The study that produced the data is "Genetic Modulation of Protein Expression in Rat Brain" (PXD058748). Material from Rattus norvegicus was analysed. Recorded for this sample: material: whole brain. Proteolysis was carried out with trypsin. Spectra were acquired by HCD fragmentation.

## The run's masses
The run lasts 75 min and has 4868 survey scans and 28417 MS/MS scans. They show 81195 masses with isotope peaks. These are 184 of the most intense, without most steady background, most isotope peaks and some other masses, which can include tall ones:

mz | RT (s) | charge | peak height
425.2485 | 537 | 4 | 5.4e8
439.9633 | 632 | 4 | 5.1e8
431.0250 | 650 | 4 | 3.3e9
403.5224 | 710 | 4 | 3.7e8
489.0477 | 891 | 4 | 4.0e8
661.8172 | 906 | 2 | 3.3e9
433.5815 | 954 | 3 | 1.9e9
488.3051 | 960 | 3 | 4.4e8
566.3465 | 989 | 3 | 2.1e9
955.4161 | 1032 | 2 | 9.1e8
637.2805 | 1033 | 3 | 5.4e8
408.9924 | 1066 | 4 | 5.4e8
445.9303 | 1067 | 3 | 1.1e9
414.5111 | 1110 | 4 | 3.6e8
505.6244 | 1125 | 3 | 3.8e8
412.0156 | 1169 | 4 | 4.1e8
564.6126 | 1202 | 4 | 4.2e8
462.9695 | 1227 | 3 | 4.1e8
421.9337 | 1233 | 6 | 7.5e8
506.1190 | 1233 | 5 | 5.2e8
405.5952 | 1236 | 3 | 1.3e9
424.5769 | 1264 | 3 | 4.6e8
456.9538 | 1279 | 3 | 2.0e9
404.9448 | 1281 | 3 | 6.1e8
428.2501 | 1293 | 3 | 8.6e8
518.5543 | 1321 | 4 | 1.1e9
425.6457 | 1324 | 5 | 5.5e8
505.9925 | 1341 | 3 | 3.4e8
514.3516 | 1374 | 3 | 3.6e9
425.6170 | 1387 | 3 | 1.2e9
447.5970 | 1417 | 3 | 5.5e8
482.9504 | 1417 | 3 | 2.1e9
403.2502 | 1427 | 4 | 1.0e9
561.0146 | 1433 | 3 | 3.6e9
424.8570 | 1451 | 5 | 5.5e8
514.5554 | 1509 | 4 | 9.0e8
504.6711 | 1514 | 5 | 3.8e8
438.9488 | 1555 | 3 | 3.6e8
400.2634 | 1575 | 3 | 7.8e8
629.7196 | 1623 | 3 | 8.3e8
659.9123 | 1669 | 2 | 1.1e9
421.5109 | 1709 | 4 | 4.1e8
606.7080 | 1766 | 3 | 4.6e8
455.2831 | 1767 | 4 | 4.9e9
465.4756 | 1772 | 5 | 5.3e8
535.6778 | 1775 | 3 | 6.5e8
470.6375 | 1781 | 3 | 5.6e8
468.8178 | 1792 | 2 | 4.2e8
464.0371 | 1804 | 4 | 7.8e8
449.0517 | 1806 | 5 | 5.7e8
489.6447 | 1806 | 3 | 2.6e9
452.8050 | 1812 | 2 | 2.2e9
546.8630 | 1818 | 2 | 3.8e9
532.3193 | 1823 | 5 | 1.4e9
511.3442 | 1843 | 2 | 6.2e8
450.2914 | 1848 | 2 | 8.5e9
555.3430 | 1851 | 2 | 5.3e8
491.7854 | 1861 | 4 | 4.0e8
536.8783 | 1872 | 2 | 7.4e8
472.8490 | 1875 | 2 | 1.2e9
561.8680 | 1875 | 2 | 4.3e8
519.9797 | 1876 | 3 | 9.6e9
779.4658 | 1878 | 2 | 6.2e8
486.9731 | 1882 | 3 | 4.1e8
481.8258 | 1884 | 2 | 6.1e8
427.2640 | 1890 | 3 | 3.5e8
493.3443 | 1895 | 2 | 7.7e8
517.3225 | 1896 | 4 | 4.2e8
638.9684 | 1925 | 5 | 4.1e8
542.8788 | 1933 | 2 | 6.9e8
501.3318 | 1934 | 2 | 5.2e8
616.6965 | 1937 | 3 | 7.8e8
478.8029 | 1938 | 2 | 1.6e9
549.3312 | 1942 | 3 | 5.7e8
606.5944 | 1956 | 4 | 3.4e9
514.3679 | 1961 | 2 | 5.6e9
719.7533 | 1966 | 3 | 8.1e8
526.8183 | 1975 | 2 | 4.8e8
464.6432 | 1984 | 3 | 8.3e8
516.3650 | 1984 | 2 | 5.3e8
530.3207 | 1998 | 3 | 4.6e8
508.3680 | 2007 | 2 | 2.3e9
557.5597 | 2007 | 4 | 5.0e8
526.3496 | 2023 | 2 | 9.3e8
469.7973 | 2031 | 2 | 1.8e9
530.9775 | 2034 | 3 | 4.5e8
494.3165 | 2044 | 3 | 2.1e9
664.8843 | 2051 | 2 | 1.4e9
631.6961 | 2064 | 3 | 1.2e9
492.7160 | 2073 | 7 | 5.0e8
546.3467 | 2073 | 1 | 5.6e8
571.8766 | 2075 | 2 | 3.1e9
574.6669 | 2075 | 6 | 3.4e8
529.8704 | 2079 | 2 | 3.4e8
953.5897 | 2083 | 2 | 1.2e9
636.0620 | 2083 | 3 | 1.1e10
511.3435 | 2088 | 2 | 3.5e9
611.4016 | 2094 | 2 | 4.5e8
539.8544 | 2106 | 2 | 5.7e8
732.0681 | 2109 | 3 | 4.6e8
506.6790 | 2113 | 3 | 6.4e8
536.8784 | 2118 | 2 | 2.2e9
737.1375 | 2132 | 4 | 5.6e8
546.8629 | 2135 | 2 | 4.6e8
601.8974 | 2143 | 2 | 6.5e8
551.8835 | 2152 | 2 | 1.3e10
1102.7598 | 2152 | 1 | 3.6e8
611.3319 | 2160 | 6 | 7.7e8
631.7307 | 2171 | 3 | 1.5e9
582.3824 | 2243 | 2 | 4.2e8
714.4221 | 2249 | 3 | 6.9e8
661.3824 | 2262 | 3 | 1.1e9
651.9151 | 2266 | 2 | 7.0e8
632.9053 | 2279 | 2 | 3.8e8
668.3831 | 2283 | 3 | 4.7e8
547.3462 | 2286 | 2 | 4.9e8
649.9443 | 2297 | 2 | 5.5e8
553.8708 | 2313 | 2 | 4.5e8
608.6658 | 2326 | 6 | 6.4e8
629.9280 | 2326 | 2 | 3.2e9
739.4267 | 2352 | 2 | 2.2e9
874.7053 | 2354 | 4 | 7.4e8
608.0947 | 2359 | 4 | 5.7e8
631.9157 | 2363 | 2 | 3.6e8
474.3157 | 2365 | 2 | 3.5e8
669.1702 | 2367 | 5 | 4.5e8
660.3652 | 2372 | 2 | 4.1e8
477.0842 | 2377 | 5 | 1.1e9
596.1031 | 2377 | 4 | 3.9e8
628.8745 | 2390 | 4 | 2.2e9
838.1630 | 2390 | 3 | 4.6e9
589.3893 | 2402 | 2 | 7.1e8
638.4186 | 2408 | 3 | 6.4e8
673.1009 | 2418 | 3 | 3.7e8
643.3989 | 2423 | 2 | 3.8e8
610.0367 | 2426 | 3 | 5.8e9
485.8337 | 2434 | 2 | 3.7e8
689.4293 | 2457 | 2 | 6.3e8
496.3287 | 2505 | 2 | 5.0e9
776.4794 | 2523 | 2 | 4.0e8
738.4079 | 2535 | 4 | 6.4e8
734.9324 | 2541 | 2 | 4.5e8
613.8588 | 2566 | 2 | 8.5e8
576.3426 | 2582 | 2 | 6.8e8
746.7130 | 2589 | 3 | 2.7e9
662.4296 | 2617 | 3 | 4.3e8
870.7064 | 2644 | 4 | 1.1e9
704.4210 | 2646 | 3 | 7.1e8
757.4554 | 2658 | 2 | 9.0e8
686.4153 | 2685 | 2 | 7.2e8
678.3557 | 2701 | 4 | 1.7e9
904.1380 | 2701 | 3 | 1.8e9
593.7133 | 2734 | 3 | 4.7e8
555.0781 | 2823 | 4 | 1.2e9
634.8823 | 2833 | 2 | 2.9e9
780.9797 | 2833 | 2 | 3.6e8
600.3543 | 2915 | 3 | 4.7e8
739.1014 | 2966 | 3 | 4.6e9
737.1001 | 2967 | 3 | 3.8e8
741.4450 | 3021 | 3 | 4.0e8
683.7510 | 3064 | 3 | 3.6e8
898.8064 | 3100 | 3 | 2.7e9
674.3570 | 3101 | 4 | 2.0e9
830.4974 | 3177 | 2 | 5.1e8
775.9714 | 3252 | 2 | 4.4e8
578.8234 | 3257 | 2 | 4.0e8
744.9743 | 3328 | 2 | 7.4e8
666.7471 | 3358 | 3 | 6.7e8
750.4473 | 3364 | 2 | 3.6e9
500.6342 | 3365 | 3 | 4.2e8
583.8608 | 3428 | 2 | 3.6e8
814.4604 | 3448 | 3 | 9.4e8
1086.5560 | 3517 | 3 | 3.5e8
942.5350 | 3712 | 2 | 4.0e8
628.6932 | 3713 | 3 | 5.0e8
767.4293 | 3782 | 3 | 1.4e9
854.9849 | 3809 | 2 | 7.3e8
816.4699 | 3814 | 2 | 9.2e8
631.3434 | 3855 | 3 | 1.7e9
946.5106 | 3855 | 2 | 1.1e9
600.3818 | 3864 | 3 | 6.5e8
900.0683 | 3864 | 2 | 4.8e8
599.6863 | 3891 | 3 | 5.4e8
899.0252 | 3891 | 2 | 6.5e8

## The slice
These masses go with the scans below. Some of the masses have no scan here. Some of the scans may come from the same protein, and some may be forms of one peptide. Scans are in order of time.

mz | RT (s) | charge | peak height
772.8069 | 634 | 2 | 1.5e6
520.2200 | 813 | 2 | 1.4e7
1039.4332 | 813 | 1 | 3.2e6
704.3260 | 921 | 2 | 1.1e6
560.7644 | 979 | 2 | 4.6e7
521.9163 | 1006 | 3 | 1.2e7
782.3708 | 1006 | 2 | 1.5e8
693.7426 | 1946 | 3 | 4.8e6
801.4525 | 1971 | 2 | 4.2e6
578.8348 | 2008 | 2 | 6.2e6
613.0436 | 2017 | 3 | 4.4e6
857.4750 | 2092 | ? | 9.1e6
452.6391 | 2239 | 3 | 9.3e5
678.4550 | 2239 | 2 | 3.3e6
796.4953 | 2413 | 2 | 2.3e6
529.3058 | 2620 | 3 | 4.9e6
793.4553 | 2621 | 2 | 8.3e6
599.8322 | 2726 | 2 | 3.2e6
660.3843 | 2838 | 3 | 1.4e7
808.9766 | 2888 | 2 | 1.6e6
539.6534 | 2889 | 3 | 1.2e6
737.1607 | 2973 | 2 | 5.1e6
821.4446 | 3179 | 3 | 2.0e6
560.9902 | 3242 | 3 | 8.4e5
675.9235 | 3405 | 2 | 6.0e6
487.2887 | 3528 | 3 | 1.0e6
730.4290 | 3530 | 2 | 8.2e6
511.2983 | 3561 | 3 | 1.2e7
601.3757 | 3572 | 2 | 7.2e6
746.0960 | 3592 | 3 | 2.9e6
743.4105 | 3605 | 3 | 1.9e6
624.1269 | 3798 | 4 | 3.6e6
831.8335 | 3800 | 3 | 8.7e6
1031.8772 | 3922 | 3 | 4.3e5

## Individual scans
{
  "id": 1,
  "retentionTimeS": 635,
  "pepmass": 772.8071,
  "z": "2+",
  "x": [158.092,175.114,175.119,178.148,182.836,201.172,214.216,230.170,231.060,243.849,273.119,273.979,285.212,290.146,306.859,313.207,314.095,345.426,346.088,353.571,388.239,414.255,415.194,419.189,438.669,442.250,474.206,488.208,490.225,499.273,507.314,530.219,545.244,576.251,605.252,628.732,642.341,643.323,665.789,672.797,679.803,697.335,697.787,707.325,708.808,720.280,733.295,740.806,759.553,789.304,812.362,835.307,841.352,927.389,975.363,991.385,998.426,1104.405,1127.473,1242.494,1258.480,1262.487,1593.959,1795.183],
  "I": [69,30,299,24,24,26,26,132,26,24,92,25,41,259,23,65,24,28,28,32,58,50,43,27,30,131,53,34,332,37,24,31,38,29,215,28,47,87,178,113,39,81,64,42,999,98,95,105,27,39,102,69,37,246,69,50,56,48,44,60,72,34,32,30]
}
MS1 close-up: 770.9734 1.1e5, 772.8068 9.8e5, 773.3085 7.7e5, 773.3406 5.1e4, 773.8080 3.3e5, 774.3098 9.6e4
Interpreted peaks:
158.092,y1-17
175.119,y1
230.170,whole tag
273.119,y2-17
290.146,y2
346.088,int(DDD)
419.189,y3
442.250,b2-64
490.225,y4
499.273,b3-64
605.252,y5
720.280,y6
740.806,parent-64^2+
835.307,y7
975.363,y9-64
991.385,b7-64
1104.405,y10-64
Call: (tmt)-M(ox)EGM(ox)DDDAEDR
Conf.: 0.99

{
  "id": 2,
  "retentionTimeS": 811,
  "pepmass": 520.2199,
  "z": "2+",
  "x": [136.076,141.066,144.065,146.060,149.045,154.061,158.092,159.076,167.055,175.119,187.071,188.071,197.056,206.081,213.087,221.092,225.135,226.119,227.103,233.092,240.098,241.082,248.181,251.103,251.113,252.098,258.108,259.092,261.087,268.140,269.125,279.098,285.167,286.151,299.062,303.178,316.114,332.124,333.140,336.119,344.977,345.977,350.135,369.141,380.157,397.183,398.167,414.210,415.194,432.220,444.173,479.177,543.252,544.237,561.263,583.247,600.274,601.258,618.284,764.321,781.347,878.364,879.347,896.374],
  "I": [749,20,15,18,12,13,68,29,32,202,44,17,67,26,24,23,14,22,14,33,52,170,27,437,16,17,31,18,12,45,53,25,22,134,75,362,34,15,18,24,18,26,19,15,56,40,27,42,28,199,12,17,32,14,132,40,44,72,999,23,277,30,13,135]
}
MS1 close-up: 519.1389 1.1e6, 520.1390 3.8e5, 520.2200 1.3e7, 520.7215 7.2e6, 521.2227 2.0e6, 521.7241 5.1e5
Interpreted peaks:
136.076,imm. Y
144.065,b1
158.092,y1-17
159.076,int(GE-28)
175.119,y1
187.071,int(GE)
221.092,int(YG)
240.098,int(EQ-18)
241.082,b2-18
251.103,int(DY-28)
258.108,int(EQ)
259.092,b2
279.098,int(DY)
285.167,y2-18
286.151,y2-17
303.178,y2
316.114,int(GEE)
332.124,int(YGE-18)
336.119,int(DYG)
350.135,int(YGE)
414.210,y3-18
415.194,y3-17
432.220,y3
444.173,int(GEEQ)
479.177,b4
543.252,y4-18
544.237,y4-17
561.263,y4
600.274,y5-18
601.258,y5-17
618.284,y5
764.321,y6-17
781.347,y6
878.364,y7-18
879.347,y7-17
896.374,y7
Call: (ac)-TDYGEEQR
Conf.: 0.99

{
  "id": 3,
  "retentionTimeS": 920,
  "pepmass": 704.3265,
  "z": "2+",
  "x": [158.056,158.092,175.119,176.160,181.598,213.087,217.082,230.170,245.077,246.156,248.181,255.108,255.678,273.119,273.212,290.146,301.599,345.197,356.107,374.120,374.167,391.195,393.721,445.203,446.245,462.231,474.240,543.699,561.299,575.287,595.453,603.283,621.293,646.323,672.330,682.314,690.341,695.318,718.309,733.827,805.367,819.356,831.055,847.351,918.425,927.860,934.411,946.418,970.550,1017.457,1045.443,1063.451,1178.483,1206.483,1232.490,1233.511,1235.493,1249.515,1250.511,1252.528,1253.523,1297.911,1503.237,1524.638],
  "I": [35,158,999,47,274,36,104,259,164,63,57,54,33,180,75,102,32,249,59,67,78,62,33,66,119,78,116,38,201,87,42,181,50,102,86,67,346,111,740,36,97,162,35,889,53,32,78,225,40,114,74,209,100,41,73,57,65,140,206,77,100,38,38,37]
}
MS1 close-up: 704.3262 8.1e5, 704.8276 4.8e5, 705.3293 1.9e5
Interpreted peaks:
158.092,y1-17
175.119,y1
217.082,int(TD)
230.170,whole tag
245.077,int(ED)
273.119,y2-17
290.146,y2
345.197,b1
356.107,int(EED-18)
374.120,int(EED)
374.167,y3-17
391.195,y3
445.203,y4-17
446.245,a2
462.231,y4
474.240,b2
561.299,y5
575.287,a3
603.283,b3
672.330,y6-18
690.341,y6
695.318,parent-18^2+
718.309,b4
805.367,y7
819.356,a5
847.351,b5
918.425,a6
934.411,y8
946.418,b6
1017.457,b7
1045.443,y9-18
1063.451,y9
Call: (tmt)-DEEDEVATDR
Conf.: 0.99

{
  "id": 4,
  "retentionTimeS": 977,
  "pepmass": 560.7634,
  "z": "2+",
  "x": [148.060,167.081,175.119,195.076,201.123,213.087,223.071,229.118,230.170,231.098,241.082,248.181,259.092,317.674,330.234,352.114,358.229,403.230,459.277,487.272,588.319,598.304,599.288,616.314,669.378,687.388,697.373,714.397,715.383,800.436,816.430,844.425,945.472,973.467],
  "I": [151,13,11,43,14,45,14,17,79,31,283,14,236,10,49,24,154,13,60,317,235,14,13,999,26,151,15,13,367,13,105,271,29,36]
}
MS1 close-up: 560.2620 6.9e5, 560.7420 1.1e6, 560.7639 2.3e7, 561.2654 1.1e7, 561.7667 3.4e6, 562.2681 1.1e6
Interpreted peaks:
148.060,y1
201.123,int(EV-28)
229.118,int(EV)
230.170,whole tag
259.092,y2-18
330.234,a1
358.229,b1
459.277,a2
487.272,b2
588.319,a3
598.304,b3-18
599.288,b3-17
616.314,b3
687.388,a4
697.373,b4-18
715.383,b4
816.430,a5
844.425,b5
945.472,a6
973.467,b6
Call: (tmt)-QEEVEEE
Conf.: 0.99

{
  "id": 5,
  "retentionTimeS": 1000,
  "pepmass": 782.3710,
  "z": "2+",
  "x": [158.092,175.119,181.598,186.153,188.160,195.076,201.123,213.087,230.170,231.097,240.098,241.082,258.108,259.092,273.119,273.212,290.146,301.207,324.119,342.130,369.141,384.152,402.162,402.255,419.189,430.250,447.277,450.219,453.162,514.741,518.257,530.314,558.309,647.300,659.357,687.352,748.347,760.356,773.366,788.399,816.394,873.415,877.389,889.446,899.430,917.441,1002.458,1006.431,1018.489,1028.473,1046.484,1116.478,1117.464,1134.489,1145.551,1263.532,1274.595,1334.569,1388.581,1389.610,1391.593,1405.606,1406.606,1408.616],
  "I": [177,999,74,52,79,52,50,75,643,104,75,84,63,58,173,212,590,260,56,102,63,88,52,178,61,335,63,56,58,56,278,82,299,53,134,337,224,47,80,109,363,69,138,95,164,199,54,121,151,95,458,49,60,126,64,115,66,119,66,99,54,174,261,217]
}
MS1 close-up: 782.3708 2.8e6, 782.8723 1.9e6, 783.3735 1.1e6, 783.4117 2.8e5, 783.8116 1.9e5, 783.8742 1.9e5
Interpreted peaks:
158.092,y1-17
175.119,y1
213.087,int(ET-18)
230.170,whole tag
231.097,int(ET)
240.098,int(EQ-18)
241.082,int(EE-18)
258.108,int(EQ)
259.092,int(EE)
273.119,y2-17
273.212,a1
290.146,y2
301.207,b1
402.162,y3-17
402.255,a2
419.189,y3
430.250,b2
518.257,y4
530.314,a3
558.309,b3
647.300,y5
659.357,a4
687.352,b4
748.347,y6
773.366,parent-18^2+
788.399,a5
816.394,b5
877.389,y7
889.446,a6
899.430,b6-18
917.441,b6
1006.431,y8
1018.489,a7
1028.473,b7-18
1046.484,b7
1116.478,y9-18
1117.464,y9-17
1134.489,y9
1145.551,b8
1263.532,y10
1274.595,b9
1389.610,b10
Call: (tmt)-AEQEETEVEDR
Conf.: 0.99

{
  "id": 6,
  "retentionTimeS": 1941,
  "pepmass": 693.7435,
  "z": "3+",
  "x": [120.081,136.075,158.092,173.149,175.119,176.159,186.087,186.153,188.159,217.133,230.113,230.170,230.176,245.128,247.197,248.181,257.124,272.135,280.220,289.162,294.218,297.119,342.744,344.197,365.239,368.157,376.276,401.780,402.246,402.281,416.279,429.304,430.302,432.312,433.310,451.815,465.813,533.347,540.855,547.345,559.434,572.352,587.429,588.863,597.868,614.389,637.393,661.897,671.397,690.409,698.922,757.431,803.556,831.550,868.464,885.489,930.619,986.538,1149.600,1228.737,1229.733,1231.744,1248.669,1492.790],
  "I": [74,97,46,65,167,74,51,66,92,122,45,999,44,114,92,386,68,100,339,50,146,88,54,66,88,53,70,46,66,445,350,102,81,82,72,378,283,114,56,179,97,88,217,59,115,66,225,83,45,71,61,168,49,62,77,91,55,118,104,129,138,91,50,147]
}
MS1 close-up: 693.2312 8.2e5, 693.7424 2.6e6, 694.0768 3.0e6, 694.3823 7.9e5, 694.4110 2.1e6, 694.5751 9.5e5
Interpreted peaks:
120.081,imm. F
136.075,imm. Y
158.092,y1-17
175.119,y1
230.170,whole tag
257.124,int(GQA)
272.135,y2-17
289.162,y2
294.218,b1^2+
342.744,b2^2+
344.197,int(PFV)
402.246,y3
416.279,b3^2+
465.813,b4^2+
547.345,b5^2+
559.434,a1
572.352,y5
587.429,b1
588.863,b6-18^2+
597.868,b6^2+
661.897,b7^2+
690.409,b8^2+
757.431,y7
803.556,a3
831.550,b3
868.464,y8-17
885.489,y8
930.619,b4
986.538,y9
1149.600,y10
1248.669,y11
1492.790,y13
Call: (tmt)-K(tmt)PFVYTQGQAVLNR
Conf.: 0.99

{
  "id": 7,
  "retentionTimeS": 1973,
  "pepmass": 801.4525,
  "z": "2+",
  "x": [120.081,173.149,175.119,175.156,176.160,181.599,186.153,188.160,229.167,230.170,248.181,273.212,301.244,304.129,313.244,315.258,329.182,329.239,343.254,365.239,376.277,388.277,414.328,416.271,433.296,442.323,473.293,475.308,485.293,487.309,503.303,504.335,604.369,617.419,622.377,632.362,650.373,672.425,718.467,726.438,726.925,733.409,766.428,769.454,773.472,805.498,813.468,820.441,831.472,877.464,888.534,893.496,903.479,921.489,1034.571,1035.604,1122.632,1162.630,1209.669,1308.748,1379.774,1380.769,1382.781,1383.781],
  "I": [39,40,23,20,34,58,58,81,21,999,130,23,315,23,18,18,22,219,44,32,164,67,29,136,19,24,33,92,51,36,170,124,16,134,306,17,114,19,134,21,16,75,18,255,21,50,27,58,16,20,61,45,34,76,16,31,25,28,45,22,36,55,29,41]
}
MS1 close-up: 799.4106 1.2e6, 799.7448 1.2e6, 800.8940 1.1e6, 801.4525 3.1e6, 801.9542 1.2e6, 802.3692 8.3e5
Interpreted peaks:
120.081,imm. F
230.170,whole tag
301.244,a1
329.239,b1
376.277,y1
388.277,a2
416.271,b2
475.308,a3
485.293,b3-18
487.309,y2-17
503.303,b3
504.335,y2
617.419,y3
622.377,a4
632.362,b4-18
650.373,b4
718.467,y4
733.409,b5-64
769.454,parent-64^2+
805.498,y5
820.441,b6-64
888.534,y6-64
921.489,b7-64
1034.571,b8-64
1035.604,y7-64
1122.632,y8-64
1162.630,b9-64
1209.669,y9-64
Call: (tmt)-VSSFM(ox)STLQK(tmt)
Conf.: 0.99

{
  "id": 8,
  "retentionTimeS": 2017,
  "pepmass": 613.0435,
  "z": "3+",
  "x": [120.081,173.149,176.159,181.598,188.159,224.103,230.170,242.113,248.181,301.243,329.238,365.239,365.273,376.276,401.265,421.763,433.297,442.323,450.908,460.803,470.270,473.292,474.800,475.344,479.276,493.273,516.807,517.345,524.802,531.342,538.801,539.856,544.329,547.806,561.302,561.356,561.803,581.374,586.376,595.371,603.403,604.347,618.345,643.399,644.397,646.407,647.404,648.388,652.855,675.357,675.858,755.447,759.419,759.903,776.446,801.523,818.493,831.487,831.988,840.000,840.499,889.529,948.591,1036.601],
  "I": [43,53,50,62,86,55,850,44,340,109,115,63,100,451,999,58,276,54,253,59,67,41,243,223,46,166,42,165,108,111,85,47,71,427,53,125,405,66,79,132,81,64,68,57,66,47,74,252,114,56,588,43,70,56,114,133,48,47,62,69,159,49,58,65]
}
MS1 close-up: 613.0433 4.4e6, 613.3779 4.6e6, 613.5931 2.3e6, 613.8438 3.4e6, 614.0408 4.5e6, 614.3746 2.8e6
Interpreted peaks:
120.081,imm. F
230.170,whole tag
301.243,a1
329.238,b1
376.276,y1
401.265,b3^2+
433.297,y2
474.800,b4^2+
531.342,b5^2+
544.329,y3-17
561.356,y3
595.371,b6^2+
648.388,y4
759.419,y5-17
776.446,y5
801.523,b3
889.529,y6
948.591,b4
1036.601,y7
Call: (tmt)-VK(tmt)DFLQSQGK(tmt)
Conf.: 0.99

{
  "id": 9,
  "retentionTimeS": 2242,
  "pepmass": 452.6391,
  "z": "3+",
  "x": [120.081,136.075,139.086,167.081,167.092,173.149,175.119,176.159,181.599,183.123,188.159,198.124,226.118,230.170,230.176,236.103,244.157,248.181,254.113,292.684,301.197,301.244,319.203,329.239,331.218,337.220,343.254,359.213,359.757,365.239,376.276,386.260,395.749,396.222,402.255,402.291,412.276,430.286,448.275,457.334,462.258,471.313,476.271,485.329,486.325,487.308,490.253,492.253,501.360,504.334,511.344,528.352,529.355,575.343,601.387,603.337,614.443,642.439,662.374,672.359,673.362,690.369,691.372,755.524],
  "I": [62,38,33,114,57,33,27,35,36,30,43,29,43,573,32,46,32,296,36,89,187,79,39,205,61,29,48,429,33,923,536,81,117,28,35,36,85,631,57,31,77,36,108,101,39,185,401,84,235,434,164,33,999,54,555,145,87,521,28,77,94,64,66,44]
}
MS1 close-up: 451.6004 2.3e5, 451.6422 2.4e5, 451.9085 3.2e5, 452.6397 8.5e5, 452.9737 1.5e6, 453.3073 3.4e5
Interpreted peaks:
198.124,int(PQ-28)
226.118,int(PQ)
230.170,whole tag
244.157,y2-17^2+
292.684,y3-17^2+
301.197,y3^2+
301.244,a1
329.239,b1
376.276,y1
402.291,a2
412.276,b2-18
430.286,b2
486.325,y2-18
487.308,y2-17
501.360,a3
504.334,y2
511.344,b3-18
529.355,b3
601.387,y3
614.443,a4
642.439,b4
755.524,b5
Call: (tmt)-VTVILPQK(tmt)
Conf.: 0.99

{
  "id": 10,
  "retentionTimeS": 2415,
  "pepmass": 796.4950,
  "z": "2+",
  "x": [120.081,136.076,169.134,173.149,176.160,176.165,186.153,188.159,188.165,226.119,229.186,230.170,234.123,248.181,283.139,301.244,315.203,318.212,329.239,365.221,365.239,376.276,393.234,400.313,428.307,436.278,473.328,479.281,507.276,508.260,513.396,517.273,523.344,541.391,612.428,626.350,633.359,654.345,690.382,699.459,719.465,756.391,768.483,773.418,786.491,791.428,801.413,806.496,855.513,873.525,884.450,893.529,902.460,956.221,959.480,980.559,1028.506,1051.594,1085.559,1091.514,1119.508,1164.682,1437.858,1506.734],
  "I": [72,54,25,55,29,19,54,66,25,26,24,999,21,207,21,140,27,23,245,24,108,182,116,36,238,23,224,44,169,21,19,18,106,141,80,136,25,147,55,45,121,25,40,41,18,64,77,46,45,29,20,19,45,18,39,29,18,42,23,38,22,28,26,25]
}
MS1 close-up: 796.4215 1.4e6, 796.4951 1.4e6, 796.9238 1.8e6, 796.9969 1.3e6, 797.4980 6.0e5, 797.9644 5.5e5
Interpreted peaks:
120.081,imm. F
230.170,whole tag
301.244,a1
329.239,b1
376.276,y1
400.313,a2
428.307,b2
513.396,a3
523.344,y2
541.391,b3
612.428,b4
699.459,b5
719.465,y4
768.483,b6-18
786.491,b6
806.496,y5
855.513,b7-18
873.525,b7
893.529,y6
980.559,y7
1051.594,y8
1164.682,y9
Call: (tmt)-VVLASSSPVFK(tmt)
Conf.: 0.99

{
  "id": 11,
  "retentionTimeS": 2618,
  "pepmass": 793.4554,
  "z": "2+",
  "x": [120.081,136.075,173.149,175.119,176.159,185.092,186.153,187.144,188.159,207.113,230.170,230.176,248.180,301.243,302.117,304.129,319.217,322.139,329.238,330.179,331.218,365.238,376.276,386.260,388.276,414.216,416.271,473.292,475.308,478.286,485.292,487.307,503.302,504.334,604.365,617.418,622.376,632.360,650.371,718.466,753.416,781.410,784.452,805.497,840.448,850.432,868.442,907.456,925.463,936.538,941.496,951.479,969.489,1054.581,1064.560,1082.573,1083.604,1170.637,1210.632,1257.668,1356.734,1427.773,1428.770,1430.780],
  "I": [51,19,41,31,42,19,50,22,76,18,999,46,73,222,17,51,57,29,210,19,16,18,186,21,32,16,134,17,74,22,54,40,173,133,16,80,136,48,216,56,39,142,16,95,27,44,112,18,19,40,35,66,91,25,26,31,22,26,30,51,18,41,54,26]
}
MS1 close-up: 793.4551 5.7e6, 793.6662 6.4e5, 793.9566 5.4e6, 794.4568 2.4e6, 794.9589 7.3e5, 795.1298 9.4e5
Relative to scan 7, the neutral mass is about 15.99 Da lighter. Shared peaks include scan 7's b2, b3, b4, y1, y2, y3, y4 and y5.
Interpreted peaks:
120.081,imm. F
230.170,whole tag
301.243,a1
304.129,int(SSF-18)
322.139,int(SSF)
329.238,b1
376.276,y1
388.276,a2
416.271,b2
475.308,a3
485.292,b3-18
487.307,y2-17
503.302,b3
504.334,y2
617.418,y3
622.376,a4
632.360,b4-18
650.371,b4
718.466,y4
753.416,a5
781.410,b5
784.452,parent-18^2+
805.497,y5
840.448,a6
850.432,b6-18
868.442,b6
936.538,y6
941.496,a7
951.479,b7-18
969.489,b7
1054.581,a8
1064.560,b8-18
1082.573,b8
1083.604,y7
1170.637,y8
1210.632,b9
1257.668,y9
Call: (tmt)-VSSFMSTLQK(tmt)
Conf.: 0.99

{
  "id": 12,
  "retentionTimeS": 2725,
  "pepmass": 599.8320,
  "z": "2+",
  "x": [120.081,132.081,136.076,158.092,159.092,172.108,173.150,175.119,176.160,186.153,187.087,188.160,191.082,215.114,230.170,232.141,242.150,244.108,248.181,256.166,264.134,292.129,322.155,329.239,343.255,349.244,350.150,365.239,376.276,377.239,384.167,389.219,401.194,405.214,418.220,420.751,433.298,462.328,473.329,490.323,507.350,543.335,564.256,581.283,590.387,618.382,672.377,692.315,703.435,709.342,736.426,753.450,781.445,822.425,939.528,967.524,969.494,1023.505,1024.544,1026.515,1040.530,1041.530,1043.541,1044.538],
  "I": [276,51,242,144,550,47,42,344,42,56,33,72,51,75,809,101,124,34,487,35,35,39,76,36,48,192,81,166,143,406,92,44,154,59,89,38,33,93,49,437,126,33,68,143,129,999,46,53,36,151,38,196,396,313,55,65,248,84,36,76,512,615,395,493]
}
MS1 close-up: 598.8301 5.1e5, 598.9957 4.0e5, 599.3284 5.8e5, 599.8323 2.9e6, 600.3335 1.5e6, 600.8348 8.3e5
Interpreted peaks:
120.081,imm. F
136.076,imm. Y
158.092,y1-17
159.092,imm. W
175.119,y1
215.114,y2-17
230.170,whole tag
232.141,y2
242.150,int(LQ)
244.108,int(WG)
264.134,int(QY-28)
292.129,int(QY)
322.155,int(YW-28)
349.244,a1
350.150,int(YW)
377.239,b1
401.194,y3-17
405.214,int(LQY)
418.220,y3
462.328,a2
490.323,b2
564.256,y4-17
581.283,y4
590.387,a3
618.382,b3
692.315,y5-17
709.342,y5
753.450,a4
781.445,b4
822.425,y6
939.528,a5
967.524,b5
1024.544,b6
Call: (tmt)-FLQYWGR
Conf.: 0.99

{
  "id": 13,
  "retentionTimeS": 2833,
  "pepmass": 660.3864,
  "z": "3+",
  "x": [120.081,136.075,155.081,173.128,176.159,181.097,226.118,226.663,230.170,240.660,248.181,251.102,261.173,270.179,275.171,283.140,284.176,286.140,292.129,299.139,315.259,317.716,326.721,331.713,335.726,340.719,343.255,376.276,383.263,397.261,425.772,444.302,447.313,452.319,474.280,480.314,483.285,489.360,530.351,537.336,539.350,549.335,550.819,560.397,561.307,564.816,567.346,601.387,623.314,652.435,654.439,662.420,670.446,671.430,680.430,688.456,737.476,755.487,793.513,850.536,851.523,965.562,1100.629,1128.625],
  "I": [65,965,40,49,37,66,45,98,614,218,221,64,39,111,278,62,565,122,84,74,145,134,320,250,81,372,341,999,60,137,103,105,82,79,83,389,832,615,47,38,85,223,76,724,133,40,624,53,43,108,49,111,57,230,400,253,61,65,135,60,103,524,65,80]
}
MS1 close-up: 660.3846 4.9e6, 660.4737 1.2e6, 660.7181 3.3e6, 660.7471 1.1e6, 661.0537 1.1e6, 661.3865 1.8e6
Interpreted peaks:
136.075,imm. Y
230.170,whole tag
240.660,b2^2+
275.171,b3-18^2+
284.176,b3^2+
286.140,int(LGD)
292.129,int(YQ)
315.259,a1
331.713,b4-18^2+
340.719,b4^2+
343.255,b1
376.276,y1
397.261,b5^2+
425.772,b6^2+
452.319,a2
474.280,b7-18^2+
480.314,b2
483.285,b7^2+
489.360,y2
539.350,a3
549.335,b3-18
560.397,y3
564.816,b8^2+
567.346,b3
652.435,a4
662.420,b4-18
670.446,y4-18
671.430,y4-17
680.430,b4
688.456,y4
793.513,b5
850.536,b6
851.523,y5
965.562,b7
1100.629,a8
1128.625,b8
Call: (tmt)-LHSLLGDYYQAIK(tmt)
Conf.: 0.99

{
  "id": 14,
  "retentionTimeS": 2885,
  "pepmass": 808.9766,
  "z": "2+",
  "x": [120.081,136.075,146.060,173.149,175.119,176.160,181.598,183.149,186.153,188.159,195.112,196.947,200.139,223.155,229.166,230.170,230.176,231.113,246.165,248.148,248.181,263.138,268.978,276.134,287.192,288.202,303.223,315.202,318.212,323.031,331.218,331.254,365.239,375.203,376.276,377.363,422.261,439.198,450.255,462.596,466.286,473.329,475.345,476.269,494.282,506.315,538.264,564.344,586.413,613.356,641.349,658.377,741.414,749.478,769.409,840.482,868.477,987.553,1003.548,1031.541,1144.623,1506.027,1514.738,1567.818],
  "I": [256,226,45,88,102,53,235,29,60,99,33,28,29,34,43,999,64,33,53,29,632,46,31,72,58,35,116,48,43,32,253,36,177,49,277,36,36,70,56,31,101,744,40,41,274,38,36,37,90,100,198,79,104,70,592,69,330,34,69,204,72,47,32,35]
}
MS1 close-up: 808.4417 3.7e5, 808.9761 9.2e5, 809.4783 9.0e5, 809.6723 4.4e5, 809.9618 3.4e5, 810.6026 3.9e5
Interpreted peaks:
120.081,imm. F
136.075,imm. Y
230.170,whole tag
263.138,int(VY)
276.134,int(FQ)
303.223,a1
331.218,b1
375.203,int(FQV)
376.276,y1
439.198,int(YFQ)
466.286,a2
473.329,y2
476.269,b2-18
494.282,b2
538.264,int(YFQV)
586.413,y3
613.356,a3
641.349,b3
741.414,a4
749.478,y4
769.409,b4
840.482,a5
868.477,b5
1003.548,a6
1031.541,b6
1144.623,b7
Call: (tmt)-TYFQVYLPK(tmt)
Conf.: 0.99

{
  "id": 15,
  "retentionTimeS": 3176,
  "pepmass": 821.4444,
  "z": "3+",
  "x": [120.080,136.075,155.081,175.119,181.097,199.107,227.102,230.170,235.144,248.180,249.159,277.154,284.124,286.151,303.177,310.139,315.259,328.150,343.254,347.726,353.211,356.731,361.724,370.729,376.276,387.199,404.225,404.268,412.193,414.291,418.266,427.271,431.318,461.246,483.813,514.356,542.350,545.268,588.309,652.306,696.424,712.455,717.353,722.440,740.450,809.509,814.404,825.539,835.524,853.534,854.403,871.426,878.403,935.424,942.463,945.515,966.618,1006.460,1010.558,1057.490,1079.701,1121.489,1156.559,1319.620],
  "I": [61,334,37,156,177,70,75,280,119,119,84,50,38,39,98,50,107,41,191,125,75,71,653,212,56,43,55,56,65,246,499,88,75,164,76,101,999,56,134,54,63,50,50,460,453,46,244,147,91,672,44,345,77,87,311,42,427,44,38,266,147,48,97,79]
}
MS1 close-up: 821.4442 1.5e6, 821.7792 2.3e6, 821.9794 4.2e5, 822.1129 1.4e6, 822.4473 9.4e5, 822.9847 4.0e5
Interpreted peaks:
136.075,imm. Y
155.081,int(GP)
175.119,y1
181.097,int(PT-18)
199.107,int(PT)
227.102,int(PE)
230.170,whole tag
249.159,int(LY-28)
277.154,int(LY)
284.124,int(GPE)
286.151,y2-17
303.177,y2
310.139,int(PET-18)
315.259,a1
328.150,int(PET)
343.254,b1
387.199,y3-17
404.225,y3
414.291,b2
514.356,a3
542.350,b3
588.309,y5-64
652.306,y5
712.455,a5
717.353,y6-64
722.440,b5-18
740.450,b5
814.404,y7-64
825.539,a6
835.524,b6-18
853.534,b6
871.426,y8-64
878.403,y7
935.424,y8
942.463,y9-64
966.618,b7
1006.460,y9
1057.490,y10-64
1079.701,b8
1121.489,y10
1156.559,y11-64
1319.620,y12-64
Call: (tmt)-IAQPTLLLYVDAGPETM(ox)TQR
Conf.: 0.99

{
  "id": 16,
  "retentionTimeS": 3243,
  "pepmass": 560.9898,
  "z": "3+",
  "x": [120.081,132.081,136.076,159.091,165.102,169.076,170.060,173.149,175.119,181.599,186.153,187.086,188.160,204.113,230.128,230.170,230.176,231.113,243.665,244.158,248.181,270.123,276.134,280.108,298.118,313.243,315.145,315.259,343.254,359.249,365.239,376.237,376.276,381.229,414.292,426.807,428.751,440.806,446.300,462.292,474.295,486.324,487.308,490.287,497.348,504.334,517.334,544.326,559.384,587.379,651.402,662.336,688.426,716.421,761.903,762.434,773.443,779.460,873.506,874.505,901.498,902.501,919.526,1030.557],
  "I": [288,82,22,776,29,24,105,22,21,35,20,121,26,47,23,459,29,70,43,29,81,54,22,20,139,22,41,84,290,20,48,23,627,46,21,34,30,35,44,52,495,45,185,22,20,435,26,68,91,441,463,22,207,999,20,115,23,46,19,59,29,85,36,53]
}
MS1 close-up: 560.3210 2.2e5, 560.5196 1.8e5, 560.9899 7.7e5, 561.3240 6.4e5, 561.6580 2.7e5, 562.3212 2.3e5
Interpreted peaks:
120.081,imm. F
159.091,imm. W
230.170,whole tag
244.158,y2-17^2+
276.134,int(QF)
315.145,int(WQ)
315.259,a1
343.254,b1
359.249,y1-17
376.276,y1
446.300,a2
474.295,b2
486.324,y2-18
487.308,y2-17
504.334,y2
559.384,a3
587.379,b3
651.402,y3
688.426,a4
716.421,b4
762.434,y4-17
779.460,y4
874.505,a5
902.501,b5
1030.557,b6
Call: (tmt)-LMLEWQFQK(tmt)
Conf.: 0.99

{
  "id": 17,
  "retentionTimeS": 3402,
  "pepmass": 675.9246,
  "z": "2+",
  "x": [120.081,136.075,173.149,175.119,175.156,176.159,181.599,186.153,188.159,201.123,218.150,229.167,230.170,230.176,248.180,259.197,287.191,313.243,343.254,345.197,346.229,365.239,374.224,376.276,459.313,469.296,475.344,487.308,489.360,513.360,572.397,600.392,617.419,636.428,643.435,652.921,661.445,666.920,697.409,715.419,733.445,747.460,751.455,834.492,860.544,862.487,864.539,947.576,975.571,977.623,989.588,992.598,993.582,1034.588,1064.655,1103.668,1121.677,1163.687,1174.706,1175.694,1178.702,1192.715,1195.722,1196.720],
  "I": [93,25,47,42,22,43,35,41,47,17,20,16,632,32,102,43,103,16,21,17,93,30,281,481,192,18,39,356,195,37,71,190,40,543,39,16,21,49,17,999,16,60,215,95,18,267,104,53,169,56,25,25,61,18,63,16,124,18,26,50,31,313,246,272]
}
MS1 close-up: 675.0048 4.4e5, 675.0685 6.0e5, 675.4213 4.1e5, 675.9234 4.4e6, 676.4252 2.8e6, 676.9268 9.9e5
Interpreted peaks:
120.081,imm. F
201.123,int(SL)
230.170,whole tag
259.197,a1
287.191,b1
346.229,a2
374.224,b2
376.276,y1
459.313,a3
469.296,b3-18
487.308,b3
489.360,y2
572.397,a4
600.392,b4
636.428,y3
666.920,parent-18^2+
697.409,b5-18
715.419,b5
733.445,y4-18
751.455,y4
834.492,a6
862.487,b6
864.539,y5
947.576,a7
975.571,b7
977.623,y6
1064.655,y7
Call: (tmt)-GSLLDFLK(tmt)
Conf.: 0.99

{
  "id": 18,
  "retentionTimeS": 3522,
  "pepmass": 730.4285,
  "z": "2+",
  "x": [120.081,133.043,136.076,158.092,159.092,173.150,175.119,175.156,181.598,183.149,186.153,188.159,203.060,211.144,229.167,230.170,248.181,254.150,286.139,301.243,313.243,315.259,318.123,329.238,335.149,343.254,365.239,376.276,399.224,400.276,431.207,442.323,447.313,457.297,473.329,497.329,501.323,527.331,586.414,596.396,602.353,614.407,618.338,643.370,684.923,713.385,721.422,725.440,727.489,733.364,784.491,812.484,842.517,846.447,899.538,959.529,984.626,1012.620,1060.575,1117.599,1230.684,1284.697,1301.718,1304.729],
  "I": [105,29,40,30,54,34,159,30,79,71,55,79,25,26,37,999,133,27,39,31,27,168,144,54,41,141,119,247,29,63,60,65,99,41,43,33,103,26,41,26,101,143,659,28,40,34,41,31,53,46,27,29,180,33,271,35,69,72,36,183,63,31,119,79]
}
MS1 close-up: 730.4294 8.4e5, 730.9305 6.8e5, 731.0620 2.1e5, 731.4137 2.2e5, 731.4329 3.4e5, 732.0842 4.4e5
Interpreted peaks:
133.043,imm. C(cam)
158.092,y1-17
175.119,y1
230.170,whole tag
286.139,int(LDG)
315.259,a1
318.123,y2-17
335.149,y2
343.254,b1
399.224,int(LLDG)
400.276,b2
431.207,y3-17
473.329,a3
501.323,b3
586.414,a4
596.396,b4-18
614.407,b4
618.338,y5
721.422,parent-18^2+
727.489,b5
733.364,y6
842.517,b6
846.447,y7
899.538,b7
959.529,y8
984.626,a8
1012.620,b8
1060.575,y9
1117.599,y10
Call: (tmt)-IGTLLDGIIC(cam)R
Conf.: 0.99

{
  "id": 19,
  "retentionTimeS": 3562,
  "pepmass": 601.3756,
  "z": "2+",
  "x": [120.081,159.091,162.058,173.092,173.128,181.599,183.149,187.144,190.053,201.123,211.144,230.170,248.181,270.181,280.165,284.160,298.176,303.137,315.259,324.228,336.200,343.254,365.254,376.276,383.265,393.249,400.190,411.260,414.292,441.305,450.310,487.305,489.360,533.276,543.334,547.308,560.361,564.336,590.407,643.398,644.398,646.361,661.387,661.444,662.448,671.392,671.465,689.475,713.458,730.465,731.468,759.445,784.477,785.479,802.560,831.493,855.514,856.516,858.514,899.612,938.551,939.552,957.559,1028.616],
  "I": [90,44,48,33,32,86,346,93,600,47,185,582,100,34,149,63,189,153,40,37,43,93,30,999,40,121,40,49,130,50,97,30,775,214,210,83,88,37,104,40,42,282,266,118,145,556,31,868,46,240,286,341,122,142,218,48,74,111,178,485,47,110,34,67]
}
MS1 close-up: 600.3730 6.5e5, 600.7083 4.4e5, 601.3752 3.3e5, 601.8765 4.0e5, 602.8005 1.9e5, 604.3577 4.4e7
Interpreted peaks:
162.058,a1
190.053,b1
230.170,whole tag
280.165,int(PLS-18)
298.176,int(PLS)
303.137,b2
324.228,int(LPL)
376.276,y1
400.190,b3
411.260,int(LPLS)
441.305,y6-18^2+
450.310,y6^2+
489.360,y2
671.465,y4-18
689.475,y4
802.560,y5
899.612,y6
Call: (ac)-M(ox)LPLSLLK(tmt)
Conf.: 0.99

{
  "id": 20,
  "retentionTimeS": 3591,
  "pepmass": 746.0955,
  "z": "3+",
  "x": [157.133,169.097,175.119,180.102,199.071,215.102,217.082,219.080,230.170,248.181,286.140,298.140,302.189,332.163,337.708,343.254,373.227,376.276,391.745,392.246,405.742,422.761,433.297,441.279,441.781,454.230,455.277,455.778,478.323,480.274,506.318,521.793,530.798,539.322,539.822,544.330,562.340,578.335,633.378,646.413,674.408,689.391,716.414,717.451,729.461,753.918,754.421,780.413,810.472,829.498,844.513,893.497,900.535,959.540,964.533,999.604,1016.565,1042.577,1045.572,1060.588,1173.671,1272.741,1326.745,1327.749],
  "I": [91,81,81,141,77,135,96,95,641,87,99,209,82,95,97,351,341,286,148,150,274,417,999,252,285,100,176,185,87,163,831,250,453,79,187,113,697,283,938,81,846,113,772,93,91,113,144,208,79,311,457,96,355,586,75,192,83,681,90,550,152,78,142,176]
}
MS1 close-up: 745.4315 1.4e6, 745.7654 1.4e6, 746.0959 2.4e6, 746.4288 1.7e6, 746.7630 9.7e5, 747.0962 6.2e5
Interpreted peaks:
169.097,int(PA)
199.071,int(DT-18)
215.102,int(VD)
217.082,int(DT)
219.080,int(M(ox)A)
230.170,whole tag
286.140,int(AVD)
332.163,int(YPA)
343.254,b1
376.276,y1
433.297,y2
454.230,int(PAAVD)
478.323,a2
506.318,b2
544.330,y3-18
562.340,y3
633.378,y4
646.413,a4
674.408,b4
716.414,y5-64
780.413,y5
829.498,y6-64
844.513,b6
893.497,y6
900.535,y7-64
959.540,b7
964.533,y7
999.604,y8-64
1042.577,b8-18
1060.588,b8
1173.671,b9
1272.741,b10
Call: (tmt)-LYPAAVDTIVAIM(ox)AEGK(tmt)
Conf.: 0.99

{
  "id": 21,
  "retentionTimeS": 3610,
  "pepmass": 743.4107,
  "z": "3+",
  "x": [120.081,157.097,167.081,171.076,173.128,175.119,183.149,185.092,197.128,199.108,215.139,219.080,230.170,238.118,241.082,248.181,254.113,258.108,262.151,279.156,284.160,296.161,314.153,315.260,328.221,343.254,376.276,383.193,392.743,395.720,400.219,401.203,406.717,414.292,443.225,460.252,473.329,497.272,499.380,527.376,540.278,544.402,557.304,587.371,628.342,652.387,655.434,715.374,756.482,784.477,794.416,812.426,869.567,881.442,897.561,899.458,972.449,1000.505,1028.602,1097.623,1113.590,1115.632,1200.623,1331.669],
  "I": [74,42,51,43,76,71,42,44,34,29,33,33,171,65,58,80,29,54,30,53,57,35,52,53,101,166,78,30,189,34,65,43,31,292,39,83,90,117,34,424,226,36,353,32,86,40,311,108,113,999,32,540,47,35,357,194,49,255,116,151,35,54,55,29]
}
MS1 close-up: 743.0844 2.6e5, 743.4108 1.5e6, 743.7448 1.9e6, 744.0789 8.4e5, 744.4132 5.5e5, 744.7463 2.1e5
Interpreted peaks:
157.097,int(SP-28)
167.081,int(SP-18)
175.119,y1
185.092,int(SP)
197.128,int(LT-18)
199.108,int(PT)
215.139,int(LT)
219.080,int(MS)
230.170,whole tag
258.108,int(QE)
262.151,y2
279.156,y5^2+
296.161,int(PPT)
315.260,a1
343.254,b1
383.193,int(PPTS)
406.717,y8^2+
414.292,b2
443.225,y4-17
460.252,y4
499.380,a3
527.376,b3
540.278,y5-17
557.304,y5
628.342,y6
655.434,b4
715.374,y7
756.482,a5
784.477,b5
794.416,y8-18
812.426,y8
869.567,a6
881.442,y9-18
897.561,b6
899.458,y9
1000.505,y10
1028.602,b7
1097.623,b8-18
1113.590,y11
1115.632,b8
1200.623,y12
1331.669,y13
Call: (tmt)-LAIQEIMSLTSPSAPPTSR
Conf.: 0.99

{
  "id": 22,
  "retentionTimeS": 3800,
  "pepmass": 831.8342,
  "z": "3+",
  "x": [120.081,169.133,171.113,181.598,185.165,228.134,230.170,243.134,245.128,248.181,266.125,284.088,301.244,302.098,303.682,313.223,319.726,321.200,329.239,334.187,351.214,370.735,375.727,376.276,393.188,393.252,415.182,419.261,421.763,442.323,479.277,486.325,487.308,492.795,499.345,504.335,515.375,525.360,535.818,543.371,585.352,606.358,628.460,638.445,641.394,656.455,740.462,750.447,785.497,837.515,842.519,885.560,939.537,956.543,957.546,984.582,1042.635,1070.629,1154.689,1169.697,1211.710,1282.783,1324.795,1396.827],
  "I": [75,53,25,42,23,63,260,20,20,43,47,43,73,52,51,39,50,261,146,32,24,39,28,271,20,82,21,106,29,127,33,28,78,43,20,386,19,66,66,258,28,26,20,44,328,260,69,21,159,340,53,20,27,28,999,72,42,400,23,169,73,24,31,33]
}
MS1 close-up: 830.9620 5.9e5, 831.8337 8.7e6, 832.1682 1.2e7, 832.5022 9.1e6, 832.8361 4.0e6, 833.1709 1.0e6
Interpreted peaks:
120.081,imm. F
171.113,int(LG)
228.134,int(LGG)
230.170,whole tag
243.134,int(LE)
245.128,int(FP)
266.125,int(HQ)
284.088,int(EGD-18)
301.244,a1
302.098,int(EGD)
321.200,y3^2+
329.239,b1
334.187,int(PVH)
370.735,y4^2+
376.276,y1
415.182,int(LEGD)
419.261,y5^2+
442.323,b2
486.325,y2-18
487.308,y2-17
492.795,y6^2+
504.335,y2
515.375,a3
525.360,b3-18
543.371,b3
606.358,y9^2+
628.460,a4
638.445,b4-18
641.394,y3
656.455,b4
740.462,y4
785.497,b5
837.515,y5
842.519,b6
939.537,b7-18
957.546,b7
984.582,y6
1042.635,a8
1070.629,b8
1154.689,y8
1169.697,b9
1211.710,y9
1282.783,b10
1324.795,y10
1396.827,b12
Call: (tmt)-VLTLEGDLVLGGLFPVHQK(tmt)
Conf.: 0.99

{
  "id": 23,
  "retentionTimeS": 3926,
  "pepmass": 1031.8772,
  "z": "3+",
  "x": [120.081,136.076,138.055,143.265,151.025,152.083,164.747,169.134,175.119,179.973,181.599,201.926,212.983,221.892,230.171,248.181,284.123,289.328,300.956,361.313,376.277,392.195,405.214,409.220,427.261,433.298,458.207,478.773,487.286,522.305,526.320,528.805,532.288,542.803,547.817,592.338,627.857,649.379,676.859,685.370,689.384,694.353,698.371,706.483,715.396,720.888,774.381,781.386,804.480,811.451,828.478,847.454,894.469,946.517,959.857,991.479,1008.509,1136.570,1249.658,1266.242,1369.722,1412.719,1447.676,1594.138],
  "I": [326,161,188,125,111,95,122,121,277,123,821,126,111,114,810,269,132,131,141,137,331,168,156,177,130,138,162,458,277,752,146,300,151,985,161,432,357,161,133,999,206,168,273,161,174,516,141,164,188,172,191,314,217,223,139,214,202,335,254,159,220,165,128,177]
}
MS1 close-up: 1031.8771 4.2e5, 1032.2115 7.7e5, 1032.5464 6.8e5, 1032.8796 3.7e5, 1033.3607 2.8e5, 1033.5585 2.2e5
Interpreted peaks:
120.081,imm. F
136.076,imm. Y
175.119,y1
230.171,whole tag
392.195,y3-17
405.214,int(LQY)
409.220,y3
478.773,b6^2+
522.305,y4
542.803,b7^2+
592.338,b8^2+
627.857,b9^2+
676.859,b10-17^2+
685.370,b10^2+
694.353,y6
698.371,b4-17
715.396,b4
720.888,b11^2+
781.386,y7
811.451,b5-17
828.478,b5
894.469,y8
991.479,y9-17
1008.509,y9
1136.570,y10
1249.658,y11
1369.722,b10
1412.719,y12
Call: (tmt)-REEAIQQVADALQYLQNISGDIFSR
Conf.: 0.99

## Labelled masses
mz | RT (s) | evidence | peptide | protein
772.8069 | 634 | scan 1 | (tmt)-M(ox)EGM(ox)DDDAEDR | Tjp2
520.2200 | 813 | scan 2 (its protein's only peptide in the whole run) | (ac)-TDYGEEQR | Rwdd1 (rests on one peptide)
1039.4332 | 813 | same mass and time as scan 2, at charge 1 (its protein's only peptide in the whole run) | (ac)-TDYGEEQR | Rwdd1 (rests on one peptide)
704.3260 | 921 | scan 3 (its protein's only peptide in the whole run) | (tmt)-DEEDEVATDR | Kcnj12 (rests on one peptide)
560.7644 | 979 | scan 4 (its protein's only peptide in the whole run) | (tmt)-QEEVEEE | Slc44a2 (rests on one peptide)
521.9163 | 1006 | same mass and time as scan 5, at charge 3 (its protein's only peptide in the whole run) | (tmt)-AEQEETEVEDR | Pip4k2b (rests on one peptide)
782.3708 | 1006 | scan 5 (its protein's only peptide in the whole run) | (tmt)-AEQEETEVEDR | Pip4k2b (rests on one peptide)
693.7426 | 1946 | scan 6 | (tmt)-K(tmt)PFVYTQGQAVLNR | Rnpep
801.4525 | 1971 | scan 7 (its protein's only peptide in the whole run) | (tmt)-VSSFM(ox)STLQK(tmt) | Apoa4 (rests on one peptide)
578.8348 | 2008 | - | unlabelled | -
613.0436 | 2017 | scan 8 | (tmt)-VK(tmt)DFLQSQGK(tmt) | Rnpep
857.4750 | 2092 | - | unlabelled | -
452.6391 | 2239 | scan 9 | (tmt)-VTVILPQK(tmt) | Reln
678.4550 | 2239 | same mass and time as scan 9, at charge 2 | (tmt)-VTVILPQK(tmt) | Reln
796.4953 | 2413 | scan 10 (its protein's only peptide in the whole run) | (tmt)-VVLASSSPVFK(tmt) | Keap1 (rests on one peptide)
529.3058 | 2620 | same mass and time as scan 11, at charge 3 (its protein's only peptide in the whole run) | (tmt)-VSSFMSTLQK(tmt) | Apoa4 (rests on one peptide)
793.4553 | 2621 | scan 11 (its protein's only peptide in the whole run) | (tmt)-VSSFMSTLQK(tmt) | Apoa4 (rests on one peptide)
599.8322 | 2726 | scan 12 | (tmt)-FLQYWGR | Reln
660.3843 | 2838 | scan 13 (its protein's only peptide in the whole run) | (tmt)-LHSLLGDYYQAIK(tmt) | Eif3l (rests on one peptide)
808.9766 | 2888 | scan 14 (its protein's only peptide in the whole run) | (tmt)-TYFQVYLPK(tmt) | Zfand1 (rests on one peptide)
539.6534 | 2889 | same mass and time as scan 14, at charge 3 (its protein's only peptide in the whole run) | (tmt)-TYFQVYLPK(tmt) | Zfand1 (rests on one peptide)
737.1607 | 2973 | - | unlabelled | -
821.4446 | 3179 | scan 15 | (tmt)-IAQPTLLLYVDAGPETM(ox)TQR | Ak1
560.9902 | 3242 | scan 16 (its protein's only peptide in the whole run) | (tmt)-LMLEWQFQK(tmt) | Afdn (rests on one peptide)
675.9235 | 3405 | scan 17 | (tmt)-GSLLDFLK(tmt) | Src (or a close relative)
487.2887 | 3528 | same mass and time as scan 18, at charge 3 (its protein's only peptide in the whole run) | (tmt)-IGTLLDGIIC(cam)R | Tprkb (rests on one peptide)
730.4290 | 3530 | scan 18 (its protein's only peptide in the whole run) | (tmt)-IGTLLDGIIC(cam)R | Tprkb (rests on one peptide)
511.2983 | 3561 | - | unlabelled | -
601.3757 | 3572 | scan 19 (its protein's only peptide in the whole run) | (ac)-M(ox)LPLSLLK(tmt) | Lsm4 (rests on one peptide)
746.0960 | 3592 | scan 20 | (tmt)-LYPAAVDTIVAIM(ox)AEGK(tmt) | Mcts1
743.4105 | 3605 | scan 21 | (tmt)-LAIQEIMSLTSPSAPPTSR | a variant or close relative of Ppfia2
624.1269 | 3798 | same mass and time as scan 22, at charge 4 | (tmt)-VLTLEGDLVLGGLFPVHQK(tmt) | Grm2
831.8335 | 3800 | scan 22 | (tmt)-VLTLEGDLVLGGLFPVHQK(tmt) | Grm2
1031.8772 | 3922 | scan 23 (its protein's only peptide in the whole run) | (tmt)-REEAIQQVADALQYLQNISGDIFSR | Washc1 (rests on one peptide)

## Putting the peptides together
- Scans 6 and 8: 2 peptides of Aminopeptidase B (Rnpep, O09175). These scans cover residues 163-176 and 591-600 of its 650 residues.
- Scans 9 and 12: 2 peptides of Reelin (Reln, P58751). These scans cover residues 996-1003 and 2951-2957 of its 3462 residues.